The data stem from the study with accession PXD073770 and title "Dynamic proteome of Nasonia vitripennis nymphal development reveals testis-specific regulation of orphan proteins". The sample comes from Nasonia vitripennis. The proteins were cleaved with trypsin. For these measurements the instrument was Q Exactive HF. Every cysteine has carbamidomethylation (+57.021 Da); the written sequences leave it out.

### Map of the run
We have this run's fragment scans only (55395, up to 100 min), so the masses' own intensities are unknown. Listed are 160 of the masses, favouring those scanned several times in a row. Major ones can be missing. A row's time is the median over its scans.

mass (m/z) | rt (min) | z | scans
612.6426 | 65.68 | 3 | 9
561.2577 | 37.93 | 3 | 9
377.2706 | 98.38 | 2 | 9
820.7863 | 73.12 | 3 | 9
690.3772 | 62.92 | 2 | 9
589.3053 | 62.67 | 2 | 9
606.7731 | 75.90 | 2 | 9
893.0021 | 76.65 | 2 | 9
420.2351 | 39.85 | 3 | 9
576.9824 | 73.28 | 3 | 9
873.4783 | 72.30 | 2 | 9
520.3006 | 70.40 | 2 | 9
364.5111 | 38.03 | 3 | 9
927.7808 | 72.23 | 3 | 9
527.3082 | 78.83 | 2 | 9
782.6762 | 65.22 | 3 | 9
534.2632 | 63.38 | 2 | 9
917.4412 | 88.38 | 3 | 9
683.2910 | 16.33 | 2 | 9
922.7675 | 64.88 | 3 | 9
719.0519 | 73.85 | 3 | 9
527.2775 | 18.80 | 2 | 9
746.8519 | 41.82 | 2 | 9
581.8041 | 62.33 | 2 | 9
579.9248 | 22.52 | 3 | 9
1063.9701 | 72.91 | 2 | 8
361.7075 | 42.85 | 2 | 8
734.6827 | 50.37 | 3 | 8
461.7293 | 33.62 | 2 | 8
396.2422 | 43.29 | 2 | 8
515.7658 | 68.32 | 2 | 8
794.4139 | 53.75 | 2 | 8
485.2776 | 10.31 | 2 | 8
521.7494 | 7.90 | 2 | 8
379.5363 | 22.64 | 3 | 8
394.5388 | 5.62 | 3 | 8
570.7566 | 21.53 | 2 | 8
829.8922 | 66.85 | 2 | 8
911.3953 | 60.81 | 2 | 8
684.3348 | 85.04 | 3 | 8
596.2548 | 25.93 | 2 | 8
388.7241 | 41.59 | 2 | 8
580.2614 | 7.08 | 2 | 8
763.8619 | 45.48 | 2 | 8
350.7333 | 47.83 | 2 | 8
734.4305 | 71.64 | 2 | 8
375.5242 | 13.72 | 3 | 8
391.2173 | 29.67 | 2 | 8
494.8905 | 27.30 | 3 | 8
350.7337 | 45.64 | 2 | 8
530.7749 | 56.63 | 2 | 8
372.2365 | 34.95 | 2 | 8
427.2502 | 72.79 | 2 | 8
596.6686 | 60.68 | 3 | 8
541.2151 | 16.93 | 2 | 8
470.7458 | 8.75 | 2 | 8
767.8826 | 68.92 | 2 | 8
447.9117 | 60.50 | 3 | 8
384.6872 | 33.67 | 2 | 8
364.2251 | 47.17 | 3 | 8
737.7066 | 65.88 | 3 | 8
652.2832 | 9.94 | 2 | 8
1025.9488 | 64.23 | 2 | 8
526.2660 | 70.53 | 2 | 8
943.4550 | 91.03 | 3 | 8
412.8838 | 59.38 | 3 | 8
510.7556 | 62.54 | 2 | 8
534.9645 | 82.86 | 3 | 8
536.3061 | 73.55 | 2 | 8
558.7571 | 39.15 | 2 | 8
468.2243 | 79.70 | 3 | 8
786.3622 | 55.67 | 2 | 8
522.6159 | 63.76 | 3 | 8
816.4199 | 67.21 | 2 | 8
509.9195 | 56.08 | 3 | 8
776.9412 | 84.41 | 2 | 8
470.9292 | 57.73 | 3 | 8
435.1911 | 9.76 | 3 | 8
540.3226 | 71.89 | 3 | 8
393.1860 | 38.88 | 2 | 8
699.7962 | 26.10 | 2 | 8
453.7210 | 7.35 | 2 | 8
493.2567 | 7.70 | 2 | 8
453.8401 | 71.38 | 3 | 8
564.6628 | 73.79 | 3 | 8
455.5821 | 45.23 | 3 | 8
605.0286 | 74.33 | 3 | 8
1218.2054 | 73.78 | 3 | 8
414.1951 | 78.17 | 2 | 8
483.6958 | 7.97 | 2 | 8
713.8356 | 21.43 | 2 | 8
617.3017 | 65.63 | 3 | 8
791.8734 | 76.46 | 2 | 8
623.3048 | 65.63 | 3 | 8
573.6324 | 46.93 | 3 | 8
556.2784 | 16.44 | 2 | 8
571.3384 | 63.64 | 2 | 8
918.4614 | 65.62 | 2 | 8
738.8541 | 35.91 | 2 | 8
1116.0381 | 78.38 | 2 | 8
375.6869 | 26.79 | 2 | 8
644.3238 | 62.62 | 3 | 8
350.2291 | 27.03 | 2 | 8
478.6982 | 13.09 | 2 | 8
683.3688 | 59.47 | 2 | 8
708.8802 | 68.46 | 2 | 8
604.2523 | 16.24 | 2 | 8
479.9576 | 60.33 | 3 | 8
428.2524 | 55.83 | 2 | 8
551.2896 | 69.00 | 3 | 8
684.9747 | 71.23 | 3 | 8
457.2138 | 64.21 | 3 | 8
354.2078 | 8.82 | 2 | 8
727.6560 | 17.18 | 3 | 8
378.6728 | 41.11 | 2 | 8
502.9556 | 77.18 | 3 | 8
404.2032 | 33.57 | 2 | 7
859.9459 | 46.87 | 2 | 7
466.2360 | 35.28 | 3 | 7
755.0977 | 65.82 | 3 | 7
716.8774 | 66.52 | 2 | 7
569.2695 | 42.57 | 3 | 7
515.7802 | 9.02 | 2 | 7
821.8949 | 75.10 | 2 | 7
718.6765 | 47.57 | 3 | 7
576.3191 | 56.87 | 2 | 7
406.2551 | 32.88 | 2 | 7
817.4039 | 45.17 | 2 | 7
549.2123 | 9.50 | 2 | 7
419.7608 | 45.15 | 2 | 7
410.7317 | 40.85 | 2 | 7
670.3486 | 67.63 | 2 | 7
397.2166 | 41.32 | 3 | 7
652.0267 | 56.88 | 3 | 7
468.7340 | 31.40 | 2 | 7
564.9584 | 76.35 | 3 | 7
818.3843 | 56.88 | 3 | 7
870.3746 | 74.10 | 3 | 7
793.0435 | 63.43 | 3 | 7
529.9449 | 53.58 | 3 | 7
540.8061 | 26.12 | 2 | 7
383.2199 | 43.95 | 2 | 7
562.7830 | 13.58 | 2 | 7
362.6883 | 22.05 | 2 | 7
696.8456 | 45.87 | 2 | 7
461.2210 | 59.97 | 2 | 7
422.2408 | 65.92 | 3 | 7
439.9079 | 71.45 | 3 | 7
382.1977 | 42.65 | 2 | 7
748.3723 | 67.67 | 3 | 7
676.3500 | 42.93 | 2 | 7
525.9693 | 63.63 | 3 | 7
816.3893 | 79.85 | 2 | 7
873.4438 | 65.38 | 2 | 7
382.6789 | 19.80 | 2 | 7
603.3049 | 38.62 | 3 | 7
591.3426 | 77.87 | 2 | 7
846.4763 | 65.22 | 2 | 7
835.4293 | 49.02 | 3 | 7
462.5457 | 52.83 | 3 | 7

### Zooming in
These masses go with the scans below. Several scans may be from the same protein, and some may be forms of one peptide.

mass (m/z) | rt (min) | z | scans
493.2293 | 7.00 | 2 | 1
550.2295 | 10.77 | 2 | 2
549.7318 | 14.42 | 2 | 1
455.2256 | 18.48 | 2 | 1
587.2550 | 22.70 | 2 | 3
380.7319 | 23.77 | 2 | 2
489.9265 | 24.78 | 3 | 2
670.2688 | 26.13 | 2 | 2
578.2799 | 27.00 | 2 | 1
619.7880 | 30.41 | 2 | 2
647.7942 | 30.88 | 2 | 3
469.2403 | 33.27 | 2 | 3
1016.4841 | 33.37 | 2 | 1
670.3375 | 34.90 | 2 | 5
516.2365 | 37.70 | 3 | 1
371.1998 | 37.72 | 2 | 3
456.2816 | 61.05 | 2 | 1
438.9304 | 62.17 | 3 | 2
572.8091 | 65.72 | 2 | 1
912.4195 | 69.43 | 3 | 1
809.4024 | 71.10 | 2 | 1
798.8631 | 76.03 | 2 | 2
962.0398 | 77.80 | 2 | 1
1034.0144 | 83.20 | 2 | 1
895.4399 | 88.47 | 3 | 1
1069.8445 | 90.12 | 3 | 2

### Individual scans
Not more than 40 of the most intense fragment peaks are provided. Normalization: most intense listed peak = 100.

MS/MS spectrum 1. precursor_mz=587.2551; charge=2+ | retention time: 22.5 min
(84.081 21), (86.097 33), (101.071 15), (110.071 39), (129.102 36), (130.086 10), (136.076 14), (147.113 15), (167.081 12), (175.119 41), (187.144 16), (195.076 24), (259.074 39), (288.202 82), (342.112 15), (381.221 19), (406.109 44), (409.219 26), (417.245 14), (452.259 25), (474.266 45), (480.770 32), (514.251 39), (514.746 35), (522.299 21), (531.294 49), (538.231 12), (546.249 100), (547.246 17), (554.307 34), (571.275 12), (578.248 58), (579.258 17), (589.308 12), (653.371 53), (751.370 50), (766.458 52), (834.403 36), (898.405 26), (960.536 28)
What each peak is:
- 86.10: imm. L/I
- 101.07: a1
- 136.08: imm. Y
- 175.12: y1
- 259.07: b2-NH3
- 288.20: y2
- 406.11: b3-NH3
- 417.25: y3
- 474.27: y4
- 571.28: y5-NH3
- 578.25: precursor-H2O 2+
- 751.37: y6
- 834.40: y7-CH4SO
- 898.41: y7
Top hit: QM(+15.99)M(+15.99)YNGELR
Confidence: near certain
Protein: Inosine-5'-monophosphate dehydrogenase (A0A7M7T9R4)
Further peaks fit a co-eluting peptide: ITGHLVHELR, charge 2, m/z 587.84; its peaks: b4 409.22, b5 522.30, y4 554.31, y5 653.37, y6 766.46, y8 960.54

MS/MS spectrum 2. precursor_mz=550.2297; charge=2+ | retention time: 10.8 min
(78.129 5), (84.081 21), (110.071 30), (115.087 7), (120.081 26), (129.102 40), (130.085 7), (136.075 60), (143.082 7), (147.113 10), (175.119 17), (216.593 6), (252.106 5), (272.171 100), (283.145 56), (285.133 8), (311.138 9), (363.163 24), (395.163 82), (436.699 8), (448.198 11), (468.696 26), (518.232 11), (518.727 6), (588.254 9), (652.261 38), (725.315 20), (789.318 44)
What each peak is:
- 84.08: imm. K-NH3
- 110.07: imm. H
- 120.08: imm. F
- 129.10: y1-H2O
- 130.09: y1-NH3
- 136.08: imm. Y
- 147.11: y1
- 283.15: a2
- 285.13: int. FH
- 311.14: b2
- 363.16: y6-CH4SO 2+
- 395.16: y6 2+
- 436.70: y7-CH4SO 2+
- 448.20: b3
- 468.70: y7 2+
- 518.23: precursor-CH4SO 2+
- 652.26: y5
- 725.32: y6-CH4SO
- 789.32: y6
Top hit: YFHNEM(+15.99)DK
Confidence: near certain
Protein: Inosine-5'-monophosphate dehydrogenase (A0A7M7T9R4)

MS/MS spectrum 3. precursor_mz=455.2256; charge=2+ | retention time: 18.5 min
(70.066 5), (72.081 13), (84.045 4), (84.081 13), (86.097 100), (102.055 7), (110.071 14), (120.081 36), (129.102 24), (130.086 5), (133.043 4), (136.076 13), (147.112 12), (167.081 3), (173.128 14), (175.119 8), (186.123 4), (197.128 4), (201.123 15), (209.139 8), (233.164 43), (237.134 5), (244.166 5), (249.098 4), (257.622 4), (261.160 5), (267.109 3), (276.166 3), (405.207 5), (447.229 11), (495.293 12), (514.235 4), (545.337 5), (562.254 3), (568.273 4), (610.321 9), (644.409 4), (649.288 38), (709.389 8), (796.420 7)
What each peak is:
- 86.10: imm. L/I
- 120.08: imm. F
- 175.12: y1
- 233.16: a2
- 261.16: b2
- 447.23: y4
- 562.25: y5
- 649.29: y6
Top hit: FISDSNAR
Confidence: very likely
Protein: ATP synthase subunit d, mitochondrial (100120253, A0A7M6UVL4)
Further peaks fit a co-eluting peptide: LSVDYGKK, charge 2, m/z 455.26; its peaks: y1 147.11, b2 201.12, y4 495.29, y5 610.32, y6 709.39, y7 796.42

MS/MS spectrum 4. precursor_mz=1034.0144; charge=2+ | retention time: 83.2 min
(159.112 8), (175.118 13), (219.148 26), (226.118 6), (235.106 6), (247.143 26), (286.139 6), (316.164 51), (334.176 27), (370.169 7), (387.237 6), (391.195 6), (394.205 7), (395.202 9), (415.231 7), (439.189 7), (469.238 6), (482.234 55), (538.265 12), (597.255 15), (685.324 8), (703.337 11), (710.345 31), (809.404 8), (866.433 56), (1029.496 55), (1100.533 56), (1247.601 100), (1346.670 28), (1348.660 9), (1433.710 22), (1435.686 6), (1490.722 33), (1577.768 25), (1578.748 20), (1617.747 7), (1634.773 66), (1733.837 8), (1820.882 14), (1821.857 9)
What each peak is:
- 175.12: y1
- 219.15: a2
- 235.11: int. FS
- 247.14: b2
- 316.16: b3-H2O
- 334.18: b3
- 391.20: int. FSVG
- 395.20: y3
- 415.23: b4-H2O
- 482.23: y4
- 597.26: y5
- 703.34: b8-H2O
- 710.35: y6
- 866.43: y8
- 1029.50: y9
- 1100.53: y10
- 1247.60: y11
- 1346.67: y12
- 1433.71: y13
- 1490.72: y14
- 1577.77: y15
- 1617.75: y16-NH3
- 1634.77: y16
- 1733.84: y17
- 1820.88: y18
Top hit: VFSVGSGSVFAYGVLDSGYR
Confidence: near certain
Protein: proteasome endopeptidase complex (A0A7M7T7S8)

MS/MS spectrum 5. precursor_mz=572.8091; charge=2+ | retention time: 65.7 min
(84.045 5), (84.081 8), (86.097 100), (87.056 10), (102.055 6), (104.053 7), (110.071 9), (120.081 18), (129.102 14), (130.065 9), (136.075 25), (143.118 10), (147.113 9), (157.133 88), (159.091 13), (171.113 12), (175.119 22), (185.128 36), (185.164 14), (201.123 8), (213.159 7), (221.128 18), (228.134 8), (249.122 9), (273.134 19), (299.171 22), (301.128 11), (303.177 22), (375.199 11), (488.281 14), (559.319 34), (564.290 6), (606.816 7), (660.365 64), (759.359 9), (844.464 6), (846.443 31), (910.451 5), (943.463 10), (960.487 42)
What each peak is:
- 84.05: imm. E-H2O
- 86.10: imm. L/I
- 87.06: imm. N
- 102.06: imm. E
- 157.13: a2
- 159.09: imm. W
- 175.12: y1
- 185.13: b2
- 228.13: int. IN
- 273.13: int. NW-CO
- 299.17: b3
- 301.13: int. NW
- 375.20: y3
- 488.28: y4
- 559.32: y5
- 564.29: precursor-NH3 2+
- 660.37: y6
- 846.44: y7
- 943.46: y8-NH3
- 960.49: y8
Top hit: AINWTALAER
Confidence: near certain
Protein: ATP synthase subunit d, mitochondrial (100120253, A0A7M6UVL4)

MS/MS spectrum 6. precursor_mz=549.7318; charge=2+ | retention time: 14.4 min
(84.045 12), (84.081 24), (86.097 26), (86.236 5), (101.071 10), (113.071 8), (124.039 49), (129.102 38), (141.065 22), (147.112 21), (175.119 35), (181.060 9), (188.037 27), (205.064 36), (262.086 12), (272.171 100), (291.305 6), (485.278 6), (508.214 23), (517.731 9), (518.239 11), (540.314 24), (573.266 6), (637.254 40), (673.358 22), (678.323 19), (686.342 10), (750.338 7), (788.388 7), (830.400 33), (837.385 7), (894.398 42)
What each peak is:
- 84.05: imm. E-H2O
- 86.10: imm. L/I
- 141.07: b2-CH4SO
- 175.12: y1
- 205.06: b2
- 262.09: b3
- 508.21: y4
- 517.73: precursor-CH4SO 2+
- 573.27: y5-CH4SO
- 637.25: y5
- 686.34: y6-CH4SO
- 750.34: y6
- 830.40: y8-CH4SO
- 837.39: y7
- 894.40: y8
Top hit: GM(+15.99)GSIEAM(+15.99)DR
Confidence: near certain
Protein: Inosine-5'-monophosphate dehydrogenase (A0A7M7T9R4)

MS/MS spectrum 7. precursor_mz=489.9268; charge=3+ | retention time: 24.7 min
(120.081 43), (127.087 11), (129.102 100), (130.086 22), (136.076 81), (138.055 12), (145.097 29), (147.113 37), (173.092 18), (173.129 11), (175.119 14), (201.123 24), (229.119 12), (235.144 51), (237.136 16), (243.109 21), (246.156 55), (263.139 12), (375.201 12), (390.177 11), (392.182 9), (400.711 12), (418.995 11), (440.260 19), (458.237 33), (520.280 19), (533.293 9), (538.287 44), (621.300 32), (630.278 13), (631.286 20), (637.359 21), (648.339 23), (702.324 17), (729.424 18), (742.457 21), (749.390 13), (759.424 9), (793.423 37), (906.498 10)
What each peak is:
- 120.08: imm. F
- 129.10: y1-H2O
- 130.09: y1-NH3
- 145.10: a2
- 147.11: y1
- 173.09: b2
- 243.11: int. GGQ
- 390.18: int. GGQF
- 648.34: y12 2+
- 729.42: y7-CH4SO
- 793.42: y7
- 906.50: y8
Top hit: ATGGQFIGSQVM(+15.99)KK
Confidence: very likely
Protein: proteasome endopeptidase complex (A0A7M7T7S8)

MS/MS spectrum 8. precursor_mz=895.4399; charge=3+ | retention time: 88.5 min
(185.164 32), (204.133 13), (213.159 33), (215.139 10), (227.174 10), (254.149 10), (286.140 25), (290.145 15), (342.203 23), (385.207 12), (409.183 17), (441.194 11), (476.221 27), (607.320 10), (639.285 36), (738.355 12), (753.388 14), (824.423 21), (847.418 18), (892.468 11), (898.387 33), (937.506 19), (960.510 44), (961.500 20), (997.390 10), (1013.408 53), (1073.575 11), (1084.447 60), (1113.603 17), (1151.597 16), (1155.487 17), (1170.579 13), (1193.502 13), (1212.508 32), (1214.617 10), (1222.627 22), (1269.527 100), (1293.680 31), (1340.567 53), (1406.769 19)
What each peak is:
- 185.16: a2
- 213.16: b2
- 215.14: int. TL
- 227.17: int. LL
- 290.15: y2
- 342.20: b3
- 476.22: y3
- 639.29: y4
- 738.36: y5
- 847.42: b7
- 898.39: y6
- 960.51: b8
- 1013.41: y7
- 1073.58: b9
- 1084.45: y8
- 1155.49: y9
- 1212.51: y10
- 1214.62: b11-NH3
- 1269.53: y11
- 1340.57: y12
Top hit: IVEINDYLLGTLAGGAADCVYWDR
Confidence: near certain
Protein: proteasome endopeptidase complex (A0A7M7T7S8)

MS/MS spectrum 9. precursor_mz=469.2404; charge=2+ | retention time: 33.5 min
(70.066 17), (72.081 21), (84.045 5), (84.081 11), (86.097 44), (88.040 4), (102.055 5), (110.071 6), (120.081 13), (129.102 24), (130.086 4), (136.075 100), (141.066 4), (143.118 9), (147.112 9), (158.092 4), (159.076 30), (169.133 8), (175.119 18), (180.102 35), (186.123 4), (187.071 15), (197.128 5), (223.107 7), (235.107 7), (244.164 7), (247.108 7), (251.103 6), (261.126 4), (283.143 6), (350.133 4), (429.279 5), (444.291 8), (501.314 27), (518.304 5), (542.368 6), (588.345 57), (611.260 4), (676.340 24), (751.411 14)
What each peak is:
- 72.08: imm. V
- 86.10: imm. L/I
- 88.04: a1
- 136.08: imm. Y
- 158.09: y1-NH3
- 159.08: a2
- 175.12: y1
- 187.07: b2
- 223.11: int. YS-CO
- 235.11: int. AY
- 251.10: int. YS
- 350.13: b3
- 444.29: y4
- 501.31: y5
- 588.35: y6
- 751.41: y7
Top hit: DAYSGGIVR
Confidence: near certain
Protein: proteasome endopeptidase complex (A0A7M7T7S8)

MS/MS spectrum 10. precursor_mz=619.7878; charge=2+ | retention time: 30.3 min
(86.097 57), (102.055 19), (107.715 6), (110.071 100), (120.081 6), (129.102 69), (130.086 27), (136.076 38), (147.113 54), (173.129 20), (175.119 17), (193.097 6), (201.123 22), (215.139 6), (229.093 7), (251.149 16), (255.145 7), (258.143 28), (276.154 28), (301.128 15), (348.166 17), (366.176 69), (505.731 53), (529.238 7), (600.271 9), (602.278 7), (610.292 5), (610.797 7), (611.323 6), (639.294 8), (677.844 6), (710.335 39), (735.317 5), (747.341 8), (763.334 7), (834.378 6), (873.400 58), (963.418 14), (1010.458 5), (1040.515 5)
What each peak is:
- 86.10: imm. L/I
- 102.06: imm. E
- 110.07: imm. H
- 129.10: y1-H2O
- 130.09: y1-NH3
- 136.08: imm. Y
- 147.11: y1
- 201.12: a2
- 251.15: int. LH
- 258.14: y2-H2O
- 276.15: y2
- 301.13: int. HY
- 348.17: b3-H2O
- 366.18: b3
- 505.73: y8 2+
- 529.24: b4
- 600.27: b5
- 639.29: y5
- 710.34: y6
- 763.33: b6
- 834.38: b7
- 873.40: y7
- 963.42: b8
- 1010.46: y8
Top hit: DLHYAYAEEK
Confidence: near certain
Protein: proteasome endopeptidase complex (A0A7M7T7S8)

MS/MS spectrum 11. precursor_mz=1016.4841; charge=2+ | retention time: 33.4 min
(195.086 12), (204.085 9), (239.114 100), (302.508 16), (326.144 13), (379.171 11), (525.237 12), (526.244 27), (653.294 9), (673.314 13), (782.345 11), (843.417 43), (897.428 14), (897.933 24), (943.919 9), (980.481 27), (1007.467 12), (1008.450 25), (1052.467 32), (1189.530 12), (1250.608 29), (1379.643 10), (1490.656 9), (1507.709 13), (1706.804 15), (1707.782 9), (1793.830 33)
What each peak is:
- 195.09: int. HG
- 239.11: b2
- 326.14: b3
- 379.17: b4-H2O
- 525.24: b5
- 526.24: y4
- 653.29: b6
- 673.31: y5
- 782.35: b7
- 843.42: y7
- 897.43: y16 2+
- 897.93: y16 2+ iso1
- 980.48: y8
- 1007.47: precursor-H2O 2+
- 1052.47: b10
- 1189.53: b11
- 1250.61: y11
- 1379.64: y12
- 1507.71: y13
- 1706.80: y15
- 1793.83: y16
Top hit: THSAQQEGNVHGLFSYEK
Confidence: near certain
Protein: Inosine-5'-monophosphate dehydrogenase (A0A7M7T9R4)

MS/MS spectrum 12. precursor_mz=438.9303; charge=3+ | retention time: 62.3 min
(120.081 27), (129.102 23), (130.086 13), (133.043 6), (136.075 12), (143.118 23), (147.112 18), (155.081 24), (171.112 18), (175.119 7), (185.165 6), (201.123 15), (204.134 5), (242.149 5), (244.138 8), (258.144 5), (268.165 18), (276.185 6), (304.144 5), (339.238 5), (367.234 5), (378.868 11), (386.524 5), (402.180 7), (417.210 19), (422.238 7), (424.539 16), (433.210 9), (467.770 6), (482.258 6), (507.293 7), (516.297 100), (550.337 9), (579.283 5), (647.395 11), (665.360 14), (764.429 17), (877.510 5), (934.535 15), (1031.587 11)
What each peak is:
- 120.08: imm. F
- 129.10: y1-H2O
- 130.09: y1-NH3
- 143.12: a2
- 147.11: y1
- 155.08: int. PG
- 171.11: b2
- 258.14: y2-NH3
- 268.17: int. GIP
- 367.23: int. PGLV
- 422.24: y3
- 467.77: y8 2+
- 482.26: int. PGLVD
- 507.29: y9-H2O 2+
- 516.30: y9 2+
- 550.34: y4
- 665.36: y5
- 764.43: y6
- 877.51: y7
- 934.54: y8
- 1031.59: y9
Top hit: IGIPGLVDKFQK
Confidence: near certain
Protein: ATP synthase subunit d, mitochondrial (100120253, A0A7M6UVL4)

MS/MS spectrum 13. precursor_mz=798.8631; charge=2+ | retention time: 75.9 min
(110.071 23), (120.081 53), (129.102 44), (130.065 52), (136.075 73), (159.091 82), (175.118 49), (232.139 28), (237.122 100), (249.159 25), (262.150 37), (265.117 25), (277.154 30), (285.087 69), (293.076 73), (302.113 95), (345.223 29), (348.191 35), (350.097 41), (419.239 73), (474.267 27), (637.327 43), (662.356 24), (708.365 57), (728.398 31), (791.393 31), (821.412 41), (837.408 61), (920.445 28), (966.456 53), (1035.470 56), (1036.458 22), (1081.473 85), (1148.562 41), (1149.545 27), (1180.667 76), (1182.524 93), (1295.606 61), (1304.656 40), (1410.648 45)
What each peak is:
- 136.08: imm. Y
- 159.09: imm. W
- 175.12: y1
- 232.14: y2
- 302.11: b2
- 345.22: y3
- 474.27: y4
- 637.33: y5
- 708.37: y6
- 837.41: y7
- 966.46: y8
- 1081.47: y9
- 1182.52: y10
- 1295.61: y11
Top hit: WDLTDEEAYELGR
Confidence: near certain
Protein: proteasome endopeptidase complex (A0A7M7T7S8)

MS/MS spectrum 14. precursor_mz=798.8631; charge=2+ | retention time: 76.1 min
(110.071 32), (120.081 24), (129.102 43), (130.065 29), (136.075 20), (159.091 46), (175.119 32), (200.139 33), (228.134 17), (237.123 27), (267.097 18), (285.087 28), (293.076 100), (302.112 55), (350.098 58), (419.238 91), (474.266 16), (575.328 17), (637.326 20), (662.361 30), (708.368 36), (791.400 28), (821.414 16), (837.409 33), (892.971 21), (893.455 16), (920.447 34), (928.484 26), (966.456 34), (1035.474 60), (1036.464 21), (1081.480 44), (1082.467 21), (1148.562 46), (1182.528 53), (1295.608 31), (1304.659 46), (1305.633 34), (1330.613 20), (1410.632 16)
Same precursor as scan 13 and at about the same time. Shared peaks include scan 13's y4, y5, y6, y7, y8, y9, y10 and y11.
What each peak is:
- 136.08: imm. Y
- 159.09: imm. W
- 175.12: y1
- 302.11: b2
- 474.27: y4
- 637.33: y5
- 708.37: y6
- 837.41: y7
- 966.46: y8
- 1081.48: y9
- 1182.53: y10
- 1295.61: y11
- 1410.63: y12
Top hit: WDLTDEEAYELGR
Confidence: near certain
Protein: proteasome endopeptidase complex (A0A7M7T7S8)

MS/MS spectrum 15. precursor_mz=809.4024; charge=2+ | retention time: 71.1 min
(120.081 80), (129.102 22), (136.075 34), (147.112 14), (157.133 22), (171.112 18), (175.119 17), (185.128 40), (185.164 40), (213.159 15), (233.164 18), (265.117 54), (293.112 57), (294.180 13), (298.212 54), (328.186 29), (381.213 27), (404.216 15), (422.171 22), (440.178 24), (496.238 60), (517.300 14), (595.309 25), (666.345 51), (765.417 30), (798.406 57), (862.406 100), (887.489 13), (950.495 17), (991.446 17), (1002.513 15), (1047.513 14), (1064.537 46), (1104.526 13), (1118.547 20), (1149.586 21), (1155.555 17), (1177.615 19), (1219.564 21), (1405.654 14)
What each peak is: none made
Top hit: no peptide assigned

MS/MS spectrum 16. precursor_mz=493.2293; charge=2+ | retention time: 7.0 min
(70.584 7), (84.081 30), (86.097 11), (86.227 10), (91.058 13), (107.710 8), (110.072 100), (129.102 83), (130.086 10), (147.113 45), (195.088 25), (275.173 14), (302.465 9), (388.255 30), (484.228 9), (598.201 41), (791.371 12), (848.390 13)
What each peak is:
- 84.08: imm. K-NH3
- 86.10: imm. L/I
- 110.07: imm. H
- 129.10: y1-H2O
- 130.09: y1-NH3
- 147.11: y1
- 195.09: b2
- 275.17: y3
- 388.26: y4
- 484.23: precursor-H2O 2+
- 598.20: b5
- 791.37: y7
- 848.39: y8
Top hit: HGCQDIGAK
Confidence: near certain
Protein: Inosine-5'-monophosphate dehydrogenase (A0A7M7T9R4)

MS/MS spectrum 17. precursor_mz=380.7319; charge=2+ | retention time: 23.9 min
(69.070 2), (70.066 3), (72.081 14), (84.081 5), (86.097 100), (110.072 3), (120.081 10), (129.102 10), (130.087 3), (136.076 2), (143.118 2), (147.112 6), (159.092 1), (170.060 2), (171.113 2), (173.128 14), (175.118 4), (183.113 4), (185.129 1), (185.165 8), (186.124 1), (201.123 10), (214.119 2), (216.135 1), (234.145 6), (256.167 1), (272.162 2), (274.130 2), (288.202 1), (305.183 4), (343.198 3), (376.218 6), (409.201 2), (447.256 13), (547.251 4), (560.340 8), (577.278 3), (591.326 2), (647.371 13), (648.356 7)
What each peak is:
- 84.08: imm. K-NH3
- 86.10: imm. L/I
- 129.10: y1-H2O
- 130.09: y1-NH3
- 147.11: y1
- 173.13: a2
- 183.11: b2-H2O
- 185.13: int. IA
- 201.12: b2
- 214.12: int. AAA
- 216.14: y2-H2O
- 234.15: y2
- 256.17: int. IAA
- 272.16: y6-NH3 2+
- 305.18: y3
- 343.20: int. SIAA
- 376.22: y4
- 447.26: y5
- 560.34: y6
- 647.37: y7
Top hit: ISIAAASK
Confidence: near certain
Protein: proteasome endopeptidase complex (A0A7M7T7S8)

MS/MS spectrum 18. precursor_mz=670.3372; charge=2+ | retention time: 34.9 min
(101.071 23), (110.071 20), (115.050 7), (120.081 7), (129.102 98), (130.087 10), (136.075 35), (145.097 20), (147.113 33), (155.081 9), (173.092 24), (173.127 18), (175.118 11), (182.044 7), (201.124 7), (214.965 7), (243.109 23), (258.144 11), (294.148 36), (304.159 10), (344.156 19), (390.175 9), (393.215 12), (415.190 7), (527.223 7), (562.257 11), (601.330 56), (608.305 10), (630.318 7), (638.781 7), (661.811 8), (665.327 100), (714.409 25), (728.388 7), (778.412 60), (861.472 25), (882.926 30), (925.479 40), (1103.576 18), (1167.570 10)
Compared with scan 7, this peptide measures about 128.10 Da lighter. Recurring here: scan 7's b2 and y1. Shifted by that mass: that scan's y7 to 665.33 (y6 here), y8 to 778.41 (y7 here).
What each peak is:
- 101.07: imm. Q
- 115.05: int. GG
- 120.08: imm. F
- 129.10: y1-H2O
- 130.09: y1-NH3
- 145.10: a2
- 147.11: y1
- 155.08: b2-H2O
- 173.09: b2
- 243.11: int. GGQ
- 258.14: int. IGS
- 294.15: y2
- 344.16: int. TGGQ
- 390.18: int. GGQF
- 393.22: y3
- 415.19: b5
- 562.26: b6
- 601.33: y6-CH4SO
- 608.31: y5
- 665.33: y6
- 714.41: y7-CH4SO
- 778.41: y7
- 925.48: y8
- 1103.58: y11-CH4SO
- 1167.57: y11
Top hit: ATGGQFIGSQVM(+15.99)K
Confidence: near certain
Protein: proteasome endopeptidase complex (A0A7M7T7S8)

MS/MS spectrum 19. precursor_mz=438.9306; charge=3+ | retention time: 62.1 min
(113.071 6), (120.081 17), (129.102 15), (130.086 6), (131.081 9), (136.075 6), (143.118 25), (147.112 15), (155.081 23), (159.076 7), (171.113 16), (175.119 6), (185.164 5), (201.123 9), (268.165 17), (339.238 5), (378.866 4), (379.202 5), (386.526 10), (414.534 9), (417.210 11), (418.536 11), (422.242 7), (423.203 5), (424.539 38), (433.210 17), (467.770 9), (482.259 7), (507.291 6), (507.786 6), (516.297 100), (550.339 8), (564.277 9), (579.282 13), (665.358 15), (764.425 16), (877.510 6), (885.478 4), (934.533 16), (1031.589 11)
Same precursor as scan 12 and at about the same time. Shared peaks include scan 12's y4, y5, y6, y7, y8, y8 2+, y9 and y9 2+.
What each peak is:
- 120.08: imm. F
- 129.10: y1-H2O
- 130.09: y1-NH3
- 143.12: a2
- 147.11: y1
- 155.08: int. PG
- 171.11: b2
- 268.17: int. GIP
- 422.24: y3
- 467.77: y8 2+
- 482.26: int. PGLVD
- 507.29: y9-H2O 2+
- 507.79: y9-NH3 2+
- 516.30: y9 2+
- 550.34: y4
- 665.36: y5
- 764.43: y6
- 877.51: y7
- 934.53: y8
- 1031.59: y9
Top hit: IGIPGLVDKFQK
Confidence: near certain
Protein: ATP synthase subunit d, mitochondrial (100120253, A0A7M6UVL4)

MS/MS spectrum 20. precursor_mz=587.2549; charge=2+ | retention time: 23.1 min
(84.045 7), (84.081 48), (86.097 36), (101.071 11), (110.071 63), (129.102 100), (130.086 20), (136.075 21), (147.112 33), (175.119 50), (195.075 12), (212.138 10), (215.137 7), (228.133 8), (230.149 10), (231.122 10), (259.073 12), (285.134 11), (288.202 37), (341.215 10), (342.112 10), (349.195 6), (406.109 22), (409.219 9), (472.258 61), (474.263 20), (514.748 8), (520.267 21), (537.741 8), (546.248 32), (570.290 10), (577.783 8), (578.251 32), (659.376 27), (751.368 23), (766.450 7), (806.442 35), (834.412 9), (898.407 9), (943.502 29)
The same precursor as scan 1. The peaks in common include scan 1's y1, y2, y4, y6 and y7.
What each peak is:
- 84.05: imm. E-H2O
- 86.10: imm. L/I
- 101.07: a1
- 136.08: imm. Y
- 175.12: y1
- 259.07: b2-NH3
- 288.20: y2
- 406.11: b3-NH3
- 474.26: y4
- 570.29: y5-H2O
- 578.25: precursor-H2O 2+
- 751.37: y6
- 834.41: y7-CH4SO
- 898.41: y7
Top hit: QM(+15.99)M(+15.99)YNGELR
Confidence: near certain
Protein: Inosine-5'-monophosphate dehydrogenase (A0A7M7T9R4)

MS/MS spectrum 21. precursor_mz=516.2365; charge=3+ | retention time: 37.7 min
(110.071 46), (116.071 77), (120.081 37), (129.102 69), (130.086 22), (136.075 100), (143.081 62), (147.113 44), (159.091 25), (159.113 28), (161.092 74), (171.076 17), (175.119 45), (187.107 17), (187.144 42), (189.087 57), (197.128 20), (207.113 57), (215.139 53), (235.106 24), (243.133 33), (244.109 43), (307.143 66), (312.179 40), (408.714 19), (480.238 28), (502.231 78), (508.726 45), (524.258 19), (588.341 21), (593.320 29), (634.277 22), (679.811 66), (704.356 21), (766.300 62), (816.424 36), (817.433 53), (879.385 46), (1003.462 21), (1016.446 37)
What each peak is:
- 110.07: imm. H
- 129.10: y1-H2O
- 130.09: y1-NH3
- 147.11: y1
- 159.09: imm. W
- 161.09: a2
- 171.08: b2-H2O
- 189.09: b2
- 307.14: y2
- 480.24: int. GWVH
- 508.73: y8 2+
- 679.81: y11 2+
- 766.30: y6
- 879.39: y7
- 1016.45: y8
Top hit: STGWVHITDQDCK
Confidence: near certain
Protein: proteasome endopeptidase complex (A0A7M7T7S8)

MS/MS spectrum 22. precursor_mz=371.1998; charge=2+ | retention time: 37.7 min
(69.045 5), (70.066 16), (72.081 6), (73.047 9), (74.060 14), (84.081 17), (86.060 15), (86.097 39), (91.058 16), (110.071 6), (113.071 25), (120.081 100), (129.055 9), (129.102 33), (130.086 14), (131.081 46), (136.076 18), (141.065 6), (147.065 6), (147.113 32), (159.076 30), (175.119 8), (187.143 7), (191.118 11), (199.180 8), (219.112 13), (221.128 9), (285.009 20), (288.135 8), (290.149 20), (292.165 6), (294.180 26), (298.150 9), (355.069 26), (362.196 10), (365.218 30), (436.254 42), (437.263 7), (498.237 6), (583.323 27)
What each peak is:
- 74.06: imm. T
- 84.08: imm. K-NH3
- 120.08: imm. F
- 129.10: y1-H2O
- 130.09: y1-NH3
- 131.08: a2
- 141.07: b2-H2O
- 147.11: y1
- 159.08: b2
- 191.12: int. FA-CO
- 219.11: int. FA
- 288.14: b3-H2O
- 290.15: int. FAA
- 292.17: y5 2+
- 294.18: y2
- 362.20: precursor-H2O 2+
- 365.22: y3
- 436.25: y4
- 583.32: y5
Top hit: GTFAAFK
Confidence: near certain
Protein: ATP synthase subunit d, mitochondrial (100120253, A0A7M6UVL4)

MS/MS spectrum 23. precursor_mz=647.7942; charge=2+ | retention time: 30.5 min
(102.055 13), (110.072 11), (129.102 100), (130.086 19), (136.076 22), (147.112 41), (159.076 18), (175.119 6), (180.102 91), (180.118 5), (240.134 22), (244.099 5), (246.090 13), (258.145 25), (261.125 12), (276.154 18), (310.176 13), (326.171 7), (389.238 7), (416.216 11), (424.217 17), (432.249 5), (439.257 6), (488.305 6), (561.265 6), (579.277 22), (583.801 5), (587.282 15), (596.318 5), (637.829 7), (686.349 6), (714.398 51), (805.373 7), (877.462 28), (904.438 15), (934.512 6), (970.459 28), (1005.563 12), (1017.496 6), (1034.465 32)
What each peak is:
- 129.10: y1-H2O
- 130.09: y1-NH3
- 136.08: imm. Y
- 147.11: y1
- 261.13: b2
- 310.18: y2
- 424.22: y3
- 587.28: y4
- 686.35: y5
- 970.46: y8-CH4SO
- 1034.47: y8
Top hit: LM(+15.99)SNM(+15.99)VYNYK
Confidence: near certain
Protein: proteasome endopeptidase complex (A0A7M7T7S8)
Further peaks fit a co-eluting peptide: TGEKYPEVLEK, charge 2, m/z 646.84; its peaks: b2 159.08, y2 276.15, y3 389.24, b4 416.22, y4 488.31, b5 579.28, y6 714.40, b7 805.37, y7 877.46, b8 904.44, y8 1005.56

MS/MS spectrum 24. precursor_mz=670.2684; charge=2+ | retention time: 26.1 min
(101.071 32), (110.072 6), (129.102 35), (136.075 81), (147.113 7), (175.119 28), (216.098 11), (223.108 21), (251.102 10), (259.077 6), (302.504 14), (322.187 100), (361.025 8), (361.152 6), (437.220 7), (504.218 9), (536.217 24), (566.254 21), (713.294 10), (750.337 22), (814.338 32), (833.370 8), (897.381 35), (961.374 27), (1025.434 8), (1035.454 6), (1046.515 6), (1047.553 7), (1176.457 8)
What each peak is:
- 101.07: imm. Q
- 136.08: imm. Y
- 175.12: y1
- 216.10: int. SQ
- 223.11: a2
- 251.10: b2
- 322.19: y2
- 361.15: b3-H2O
- 437.22: y3
- 536.22: y8-H2O 2+
- 566.25: y4
- 713.29: y5
- 750.34: y6-CH4SO
- 814.34: y6
- 897.38: y7-CH4SO
- 961.37: y7
- 1025.43: y8-CH4SO
- 1176.46: y9
Top hit: YSQM(+15.99)TM(+15.99)EDFR
Confidence: near certain
Protein: ATP synthase subunit d, mitochondrial (100120253, A0A7M6UVL4)

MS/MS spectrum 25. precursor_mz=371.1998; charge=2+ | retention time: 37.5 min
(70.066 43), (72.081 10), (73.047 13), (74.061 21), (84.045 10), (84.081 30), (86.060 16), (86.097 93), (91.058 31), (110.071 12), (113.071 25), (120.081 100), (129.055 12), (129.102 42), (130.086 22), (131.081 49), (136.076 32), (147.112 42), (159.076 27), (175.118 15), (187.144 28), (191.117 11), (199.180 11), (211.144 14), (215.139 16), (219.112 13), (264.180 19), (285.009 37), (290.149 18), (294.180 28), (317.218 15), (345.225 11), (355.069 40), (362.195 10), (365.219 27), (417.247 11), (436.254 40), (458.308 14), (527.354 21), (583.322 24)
Same precursor as scan 22 and at about the same time. Shared peaks include that scan's b2, y1, y2, y3, y4 and y5.
What each peak is:
- 74.06: imm. T
- 84.08: imm. K-NH3
- 120.08: imm. F
- 129.10: y1-H2O
- 130.09: y1-NH3
- 131.08: a2
- 147.11: y1
- 159.08: b2
- 290.15: int. FAA
- 294.18: y2
- 362.20: precursor-H2O 2+
- 365.22: y3
- 436.25: y4
- 583.32: y5
Top hit: GTFAAFK
Confidence: near certain
Protein: ATP synthase subunit d, mitochondrial (100120253, A0A7M6UVL4)

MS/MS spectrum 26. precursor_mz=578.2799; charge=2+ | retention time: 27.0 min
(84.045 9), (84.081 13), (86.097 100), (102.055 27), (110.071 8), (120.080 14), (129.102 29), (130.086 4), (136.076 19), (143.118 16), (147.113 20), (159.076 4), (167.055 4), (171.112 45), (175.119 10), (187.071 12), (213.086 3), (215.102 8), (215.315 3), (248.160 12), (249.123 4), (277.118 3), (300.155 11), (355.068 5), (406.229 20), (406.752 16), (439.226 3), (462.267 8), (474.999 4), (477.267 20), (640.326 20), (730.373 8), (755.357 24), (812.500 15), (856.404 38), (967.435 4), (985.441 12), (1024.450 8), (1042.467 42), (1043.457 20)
What each peak is:
- 84.05: imm. E-H2O
- 84.08: imm. K-NH3
- 86.10: imm. L/I
- 102.06: imm. E
- 129.10: y1-H2O
- 130.09: y1-NH3
- 136.08: imm. Y
- 143.12: a2
- 147.11: y1
- 159.08: int. AS
- 171.11: b2
- 187.07: int. GE
- 248.16: y2
- 300.16: b3
- 406.23: y4
- 477.27: y5
- 640.33: y6
- 755.36: y7
- 856.40: y8
- 967.44: y9-H2O
- 985.44: y9
- 1024.45: y10-H2O
- 1042.47: y10
Top hit: LGETDYASATK
Confidence: near certain
Protein: Fascin-like domain-containing protein (100120455, A0A7M7G902)

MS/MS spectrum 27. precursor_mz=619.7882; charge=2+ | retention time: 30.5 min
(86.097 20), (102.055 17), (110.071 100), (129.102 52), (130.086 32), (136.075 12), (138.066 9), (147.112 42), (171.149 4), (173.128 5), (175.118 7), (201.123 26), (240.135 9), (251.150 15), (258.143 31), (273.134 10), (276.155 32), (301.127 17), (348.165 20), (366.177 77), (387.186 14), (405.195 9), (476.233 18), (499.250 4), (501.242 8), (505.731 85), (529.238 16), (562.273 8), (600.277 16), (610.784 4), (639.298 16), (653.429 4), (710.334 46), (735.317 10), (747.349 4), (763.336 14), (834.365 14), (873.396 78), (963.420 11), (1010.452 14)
The same precursor as scan 10 and at about the same time. Recurring here: that scan's b8, y1, y2, y5, y6, y7, y8 and y8 2+.
What each peak is:
- 86.10: imm. L/I
- 102.06: imm. E
- 110.07: imm. H
- 129.10: y1-H2O
- 130.09: y1-NH3
- 136.08: imm. Y
- 147.11: y1
- 201.12: a2
- 251.15: int. LH
- 258.14: y2-H2O
- 273.13: int. HY-CO
- 276.16: y2
- 301.13: int. HY
- 348.17: b3-H2O
- 366.18: b3
- 387.19: y3-H2O
- 405.20: y3
- 476.23: y4
- 501.24: a4
- 505.73: y8 2+
- 529.24: b4
- 562.27: y9 2+
- 600.28: b5
- 610.78: precursor-H2O 2+
- 639.30: y5
- 710.33: y6
- 763.34: b6
- 873.40: y7
- 963.42: b8
- 1010.45: y8
Top hit: DLHYAYAEEK
Confidence: near certain
Protein: proteasome endopeptidase complex (A0A7M7T7S8)

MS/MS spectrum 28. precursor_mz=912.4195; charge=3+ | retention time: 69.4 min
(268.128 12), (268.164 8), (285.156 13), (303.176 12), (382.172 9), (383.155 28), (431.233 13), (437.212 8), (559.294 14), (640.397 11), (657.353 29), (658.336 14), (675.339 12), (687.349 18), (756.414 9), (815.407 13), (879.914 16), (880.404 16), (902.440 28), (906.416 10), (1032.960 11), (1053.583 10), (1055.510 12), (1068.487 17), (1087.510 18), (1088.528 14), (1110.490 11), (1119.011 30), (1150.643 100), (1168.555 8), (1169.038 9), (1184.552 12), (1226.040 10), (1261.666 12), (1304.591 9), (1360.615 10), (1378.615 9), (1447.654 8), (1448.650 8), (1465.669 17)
What each peak is:
- 268.13: b3-NH3
- 285.16: b3
- 382.17: b4-H2O
- 383.16: b4-NH3
- 437.21: y3
- 906.42: precursor-H2O 3+
- 1032.96: y17 2+
- 1055.51: y8
- 1068.49: y18 2+
- 1110.49: y19-NH3 2+
- 1119.01: y19 2+
- 1168.56: y20 2+
- 1184.55: y9
- 1226.04: y21 2+
- 1304.59: y10-NH3
- 1360.62: y11-H2O
- 1378.62: y11
- 1447.65: y12-H2O
- 1448.65: y12-NH3
- 1465.67: y12
Top hit: QGVDVTANQDEISGHETFQLEFDR
Confidence: very likely
Protein: Fascin-like domain-containing protein (100120455, A0A7M7G902)
Further peaks fit a co-eluting peptide: GVFPVALETSGGGLSGSEGQSQQQQQR, charge 3, m/z 911.45; its peaks: y2 303.18, y3 431.23, y4 559.29, y5 687.35, y6 815.41, y7 902.44

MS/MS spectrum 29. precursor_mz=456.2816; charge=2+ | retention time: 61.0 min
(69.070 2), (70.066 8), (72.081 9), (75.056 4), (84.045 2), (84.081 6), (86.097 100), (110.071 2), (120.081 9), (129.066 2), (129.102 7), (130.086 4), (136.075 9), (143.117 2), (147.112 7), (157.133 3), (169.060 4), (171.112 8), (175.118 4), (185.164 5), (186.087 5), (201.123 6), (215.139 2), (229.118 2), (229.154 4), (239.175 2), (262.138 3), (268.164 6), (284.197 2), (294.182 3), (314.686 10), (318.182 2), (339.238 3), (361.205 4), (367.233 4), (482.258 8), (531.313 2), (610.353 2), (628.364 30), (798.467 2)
Against scan 12, this peptide measures about 403.22 Da lighter. Recurring here: that scan's b2 and y1. Shifted by that mass, divided by the ion's charge: that scan's y5 to 262.14 (y2 here), y6 to 361.21 (y3 here), y8 to 531.31 (y5 here), y9 to 628.36 (y6 here), y9 2+ to 314.69 (y6 2+ here).
What each peak is:
- 70.07: imm. P
- 72.08: imm. V
- 84.08: imm. K-NH3
- 86.10: imm. L/I
- 129.10: y1-H2O
- 130.09: y1-NH3
- 143.12: a2
- 147.11: y1
- 171.11: b2
- 262.14: y2
- 268.16: int. GIP
- 284.20: b3
- 314.69: y6 2+
- 361.21: y3
- 367.23: int. PGLV
- 482.26: int. PGLVD
- 531.31: y5
- 610.35: y6-H2O
- 628.36: y6
- 798.47: y8
Top hit: IGIPGLVDK
Confidence: near certain
Protein: ATP synthase subunit d, mitochondrial (100120253, A0A7M6UVL4)

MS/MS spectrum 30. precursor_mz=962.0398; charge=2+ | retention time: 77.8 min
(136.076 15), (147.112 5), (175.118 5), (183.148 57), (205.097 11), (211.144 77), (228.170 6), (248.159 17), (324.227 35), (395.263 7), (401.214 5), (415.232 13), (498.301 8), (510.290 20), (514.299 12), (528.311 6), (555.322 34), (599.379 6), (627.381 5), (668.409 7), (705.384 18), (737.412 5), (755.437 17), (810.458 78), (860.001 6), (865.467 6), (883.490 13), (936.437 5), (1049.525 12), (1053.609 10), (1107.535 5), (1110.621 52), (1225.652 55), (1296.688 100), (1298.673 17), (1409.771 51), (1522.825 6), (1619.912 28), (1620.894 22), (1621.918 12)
What each peak is:
- 147.11: y1
- 183.15: int. PI-CO
- 205.10: b2
- 211.14: int. PI
- 248.16: y2
- 324.23: int. PII
- 395.26: int. PIIA
- 401.21: b4
- 498.30: y4
- 510.29: int. PIIAD
- 514.30: b5
- 555.32: y5
- 627.38: b6
- 668.41: y6
- 705.38: y14 2+
- 755.44: y7
- 810.46: y16 2+
- 860.00: y17 2+
- 883.49: y8
- 1053.61: y10
- 1110.62: y11
- 1225.65: y12
- 1296.69: y13
- 1409.77: y14
- 1619.91: y16
Top hit: FGVPIIADGGIQSIGHITK
Confidence: near certain
Protein: Inosine-5'-monophosphate dehydrogenase (A0A7M7T9R4)

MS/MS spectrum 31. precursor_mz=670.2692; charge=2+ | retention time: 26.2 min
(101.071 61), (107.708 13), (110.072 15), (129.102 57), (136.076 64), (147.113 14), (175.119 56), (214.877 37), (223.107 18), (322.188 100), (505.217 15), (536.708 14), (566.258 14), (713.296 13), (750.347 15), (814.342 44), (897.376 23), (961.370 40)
The same precursor as scan 24 and at about the same time. Recurring here: scan 24's y1, y2, y4, y5, y6 and y7.
What each peak is:
- 101.07: imm. Q
- 136.08: imm. Y
- 175.12: y1
- 223.11: a2
- 322.19: y2
- 536.71: y8-NH3 2+
- 566.26: y4
- 713.30: y5
- 750.35: y6-CH4SO
- 814.34: y6
- 897.38: y7-CH4SO
- 961.37: y7
Top hit: YSQM(+15.99)TM(+15.99)EDFR
Confidence: near certain
Protein: ATP synthase subunit d, mitochondrial (100120253, A0A7M6UVL4)

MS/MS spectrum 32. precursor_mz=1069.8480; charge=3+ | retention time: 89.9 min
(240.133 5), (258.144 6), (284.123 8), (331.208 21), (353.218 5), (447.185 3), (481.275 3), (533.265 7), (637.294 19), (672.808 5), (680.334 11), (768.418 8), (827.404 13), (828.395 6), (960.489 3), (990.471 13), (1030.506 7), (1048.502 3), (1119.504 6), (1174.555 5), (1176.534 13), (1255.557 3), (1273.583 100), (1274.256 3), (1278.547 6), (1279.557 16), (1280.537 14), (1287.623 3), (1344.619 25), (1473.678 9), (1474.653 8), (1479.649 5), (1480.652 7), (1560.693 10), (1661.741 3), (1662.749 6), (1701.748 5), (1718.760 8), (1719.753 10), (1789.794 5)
What each peak is:
- 240.13: b3-H2O
- 258.14: b3
- 284.12: int. PGE
- 331.21: y3
- 353.22: b4-H2O
- 447.19: int. PGEY
- 481.28: b6-H2O
- 533.27: y5
- 637.29: y11 2+
- 672.81: y12 2+
- 680.33: y6
- 768.42: b9-H2O
- 827.40: y7
- 990.47: y8
- 1030.51: b11-H2O
- 1119.50: y9
- 1174.56: b13-H2O
- 1176.53: y10
- 1273.58: y11
- 1344.62: y12
- 1560.69: y14
- 1661.74: y15
- 1662.75: y15 iso1
- 1701.75: y16-NH3
- 1718.76: y16
- 1719.75: y16 iso1
- 1789.79: y17
Top hit: GLSIGASTVMMGSLLAGTSEAPGEYFFSDGVR
Confidence: near certain
Protein: Inosine-5'-monophosphate dehydrogenase (A0A7M7T9R4)

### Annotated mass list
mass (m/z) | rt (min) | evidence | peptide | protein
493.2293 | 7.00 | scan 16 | HGCQDIGAK | Inosine-5'-monophosphate dehydrogenase (A0A7M7T9R4)
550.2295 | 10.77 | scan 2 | YFHNEM(+15.99)DK | Inosine-5'-monophosphate dehydrogenase (A0A7M7T9R4)
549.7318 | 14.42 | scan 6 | GM(+15.99)GSIEAM(+15.99)DR | Inosine-5'-monophosphate dehydrogenase (A0A7M7T9R4)
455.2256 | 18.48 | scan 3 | FISDSNAR | ATP synthase subunit d, mitochondrial (A0A7M6UVL4)
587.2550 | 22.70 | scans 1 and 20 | QM(+15.99)M(+15.99)YNGELR | Inosine-5'-monophosphate dehydrogenase (A0A7M7T9R4)
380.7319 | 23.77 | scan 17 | ISIAAASK | proteasome endopeptidase complex (A0A7M7T7S8)
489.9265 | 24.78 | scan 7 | ATGGQFIGSQVM(+15.99)KK | proteasome endopeptidase complex (A0A7M7T7S8)
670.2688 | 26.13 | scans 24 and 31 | YSQM(+15.99)TM(+15.99)EDFR | ATP synthase subunit d, mitochondrial (A0A7M6UVL4)
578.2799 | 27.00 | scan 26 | LGETDYASATK | Fascin-like domain-containing protein (A0A7M7G902)
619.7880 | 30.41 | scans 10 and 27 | DLHYAYAEEK | proteasome endopeptidase complex (A0A7M7T7S8)
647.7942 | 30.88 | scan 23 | LM(+15.99)SNM(+15.99)VYNYK | proteasome endopeptidase complex (A0A7M7T7S8)
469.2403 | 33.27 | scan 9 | DAYSGGIVR | proteasome endopeptidase complex (A0A7M7T7S8)
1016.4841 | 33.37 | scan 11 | THSAQQEGNVHGLFSYEK | Inosine-5'-monophosphate dehydrogenase (A0A7M7T9R4)
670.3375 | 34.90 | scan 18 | ATGGQFIGSQVM(+15.99)K | proteasome endopeptidase complex (A0A7M7T7S8)
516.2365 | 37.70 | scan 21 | STGWVHITDQDCK | proteasome endopeptidase complex (A0A7M7T7S8)
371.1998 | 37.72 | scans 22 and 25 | GTFAAFK | ATP synthase subunit d, mitochondrial (A0A7M6UVL4)
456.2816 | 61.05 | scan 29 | IGIPGLVDK | ATP synthase subunit d, mitochondrial (A0A7M6UVL4)
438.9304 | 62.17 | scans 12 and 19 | IGIPGLVDKFQK | ATP synthase subunit d, mitochondrial (A0A7M6UVL4)
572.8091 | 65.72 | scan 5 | AINWTALAER | ATP synthase subunit d, mitochondrial (A0A7M6UVL4)
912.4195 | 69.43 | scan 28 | QGVDVTANQDEISGHETFQLEFDR | Fascin-like domain-containing protein (A0A7M7G902)
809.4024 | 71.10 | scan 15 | no label | -
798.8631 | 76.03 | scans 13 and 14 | WDLTDEEAYELGR | proteasome endopeptidase complex (A0A7M7T7S8)
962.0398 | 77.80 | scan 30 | FGVPIIADGGIQSIGHITK | Inosine-5'-monophosphate dehydrogenase (A0A7M7T9R4)
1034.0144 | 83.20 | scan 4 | VFSVGSGSVFAYGVLDSGYR | proteasome endopeptidase complex (A0A7M7T7S8)
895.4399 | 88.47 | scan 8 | IVEINDYLLGTLAGGAADCVYWDR | proteasome endopeptidase complex (A0A7M7T7S8)
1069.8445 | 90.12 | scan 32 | GLSIGASTVMMGSLLAGTSEAPGEYFFSDGVR | Inosine-5'-monophosphate dehydrogenase (A0A7M7T9R4)

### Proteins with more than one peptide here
- Scans 1, 2, 6, 11, 16, 20, 30 and 32: 7 peptides of Inosine-5'-monophosphate dehydrogenase (A0A7M7T9R4). These scans cover residues 363-413, 419-428, 439-446, 476-484, 491-499 and 504-521 of its 524 residues.
- Scans 3, 5, 12, 19, 22, 24, 25, 29 and 31: 6 peptides of ATP synthase subunit d, mitochondrial (100120253, A0A7M6UVL4). These scans cover residues 9-18, 25-31, 60-71, 103-110 and 127-136 of its 173 residues.
- Scans 4, 7, 8, 9, 10, 13, 14, 17, 18, 21, 23 and 27: 10 peptides of proteasome endopeptidase complex (A0A7M7T7S8). These scans cover residues 92-129, 146-163, 197-229, 239-247 and 253-275 of its 280 residues.
- Scans 26 and 28: 2 peptides of Fascin-like domain-containing protein (100120455, A0A7M7G902). These scans cover residues 293-316 and 504-514 of its 517 residues.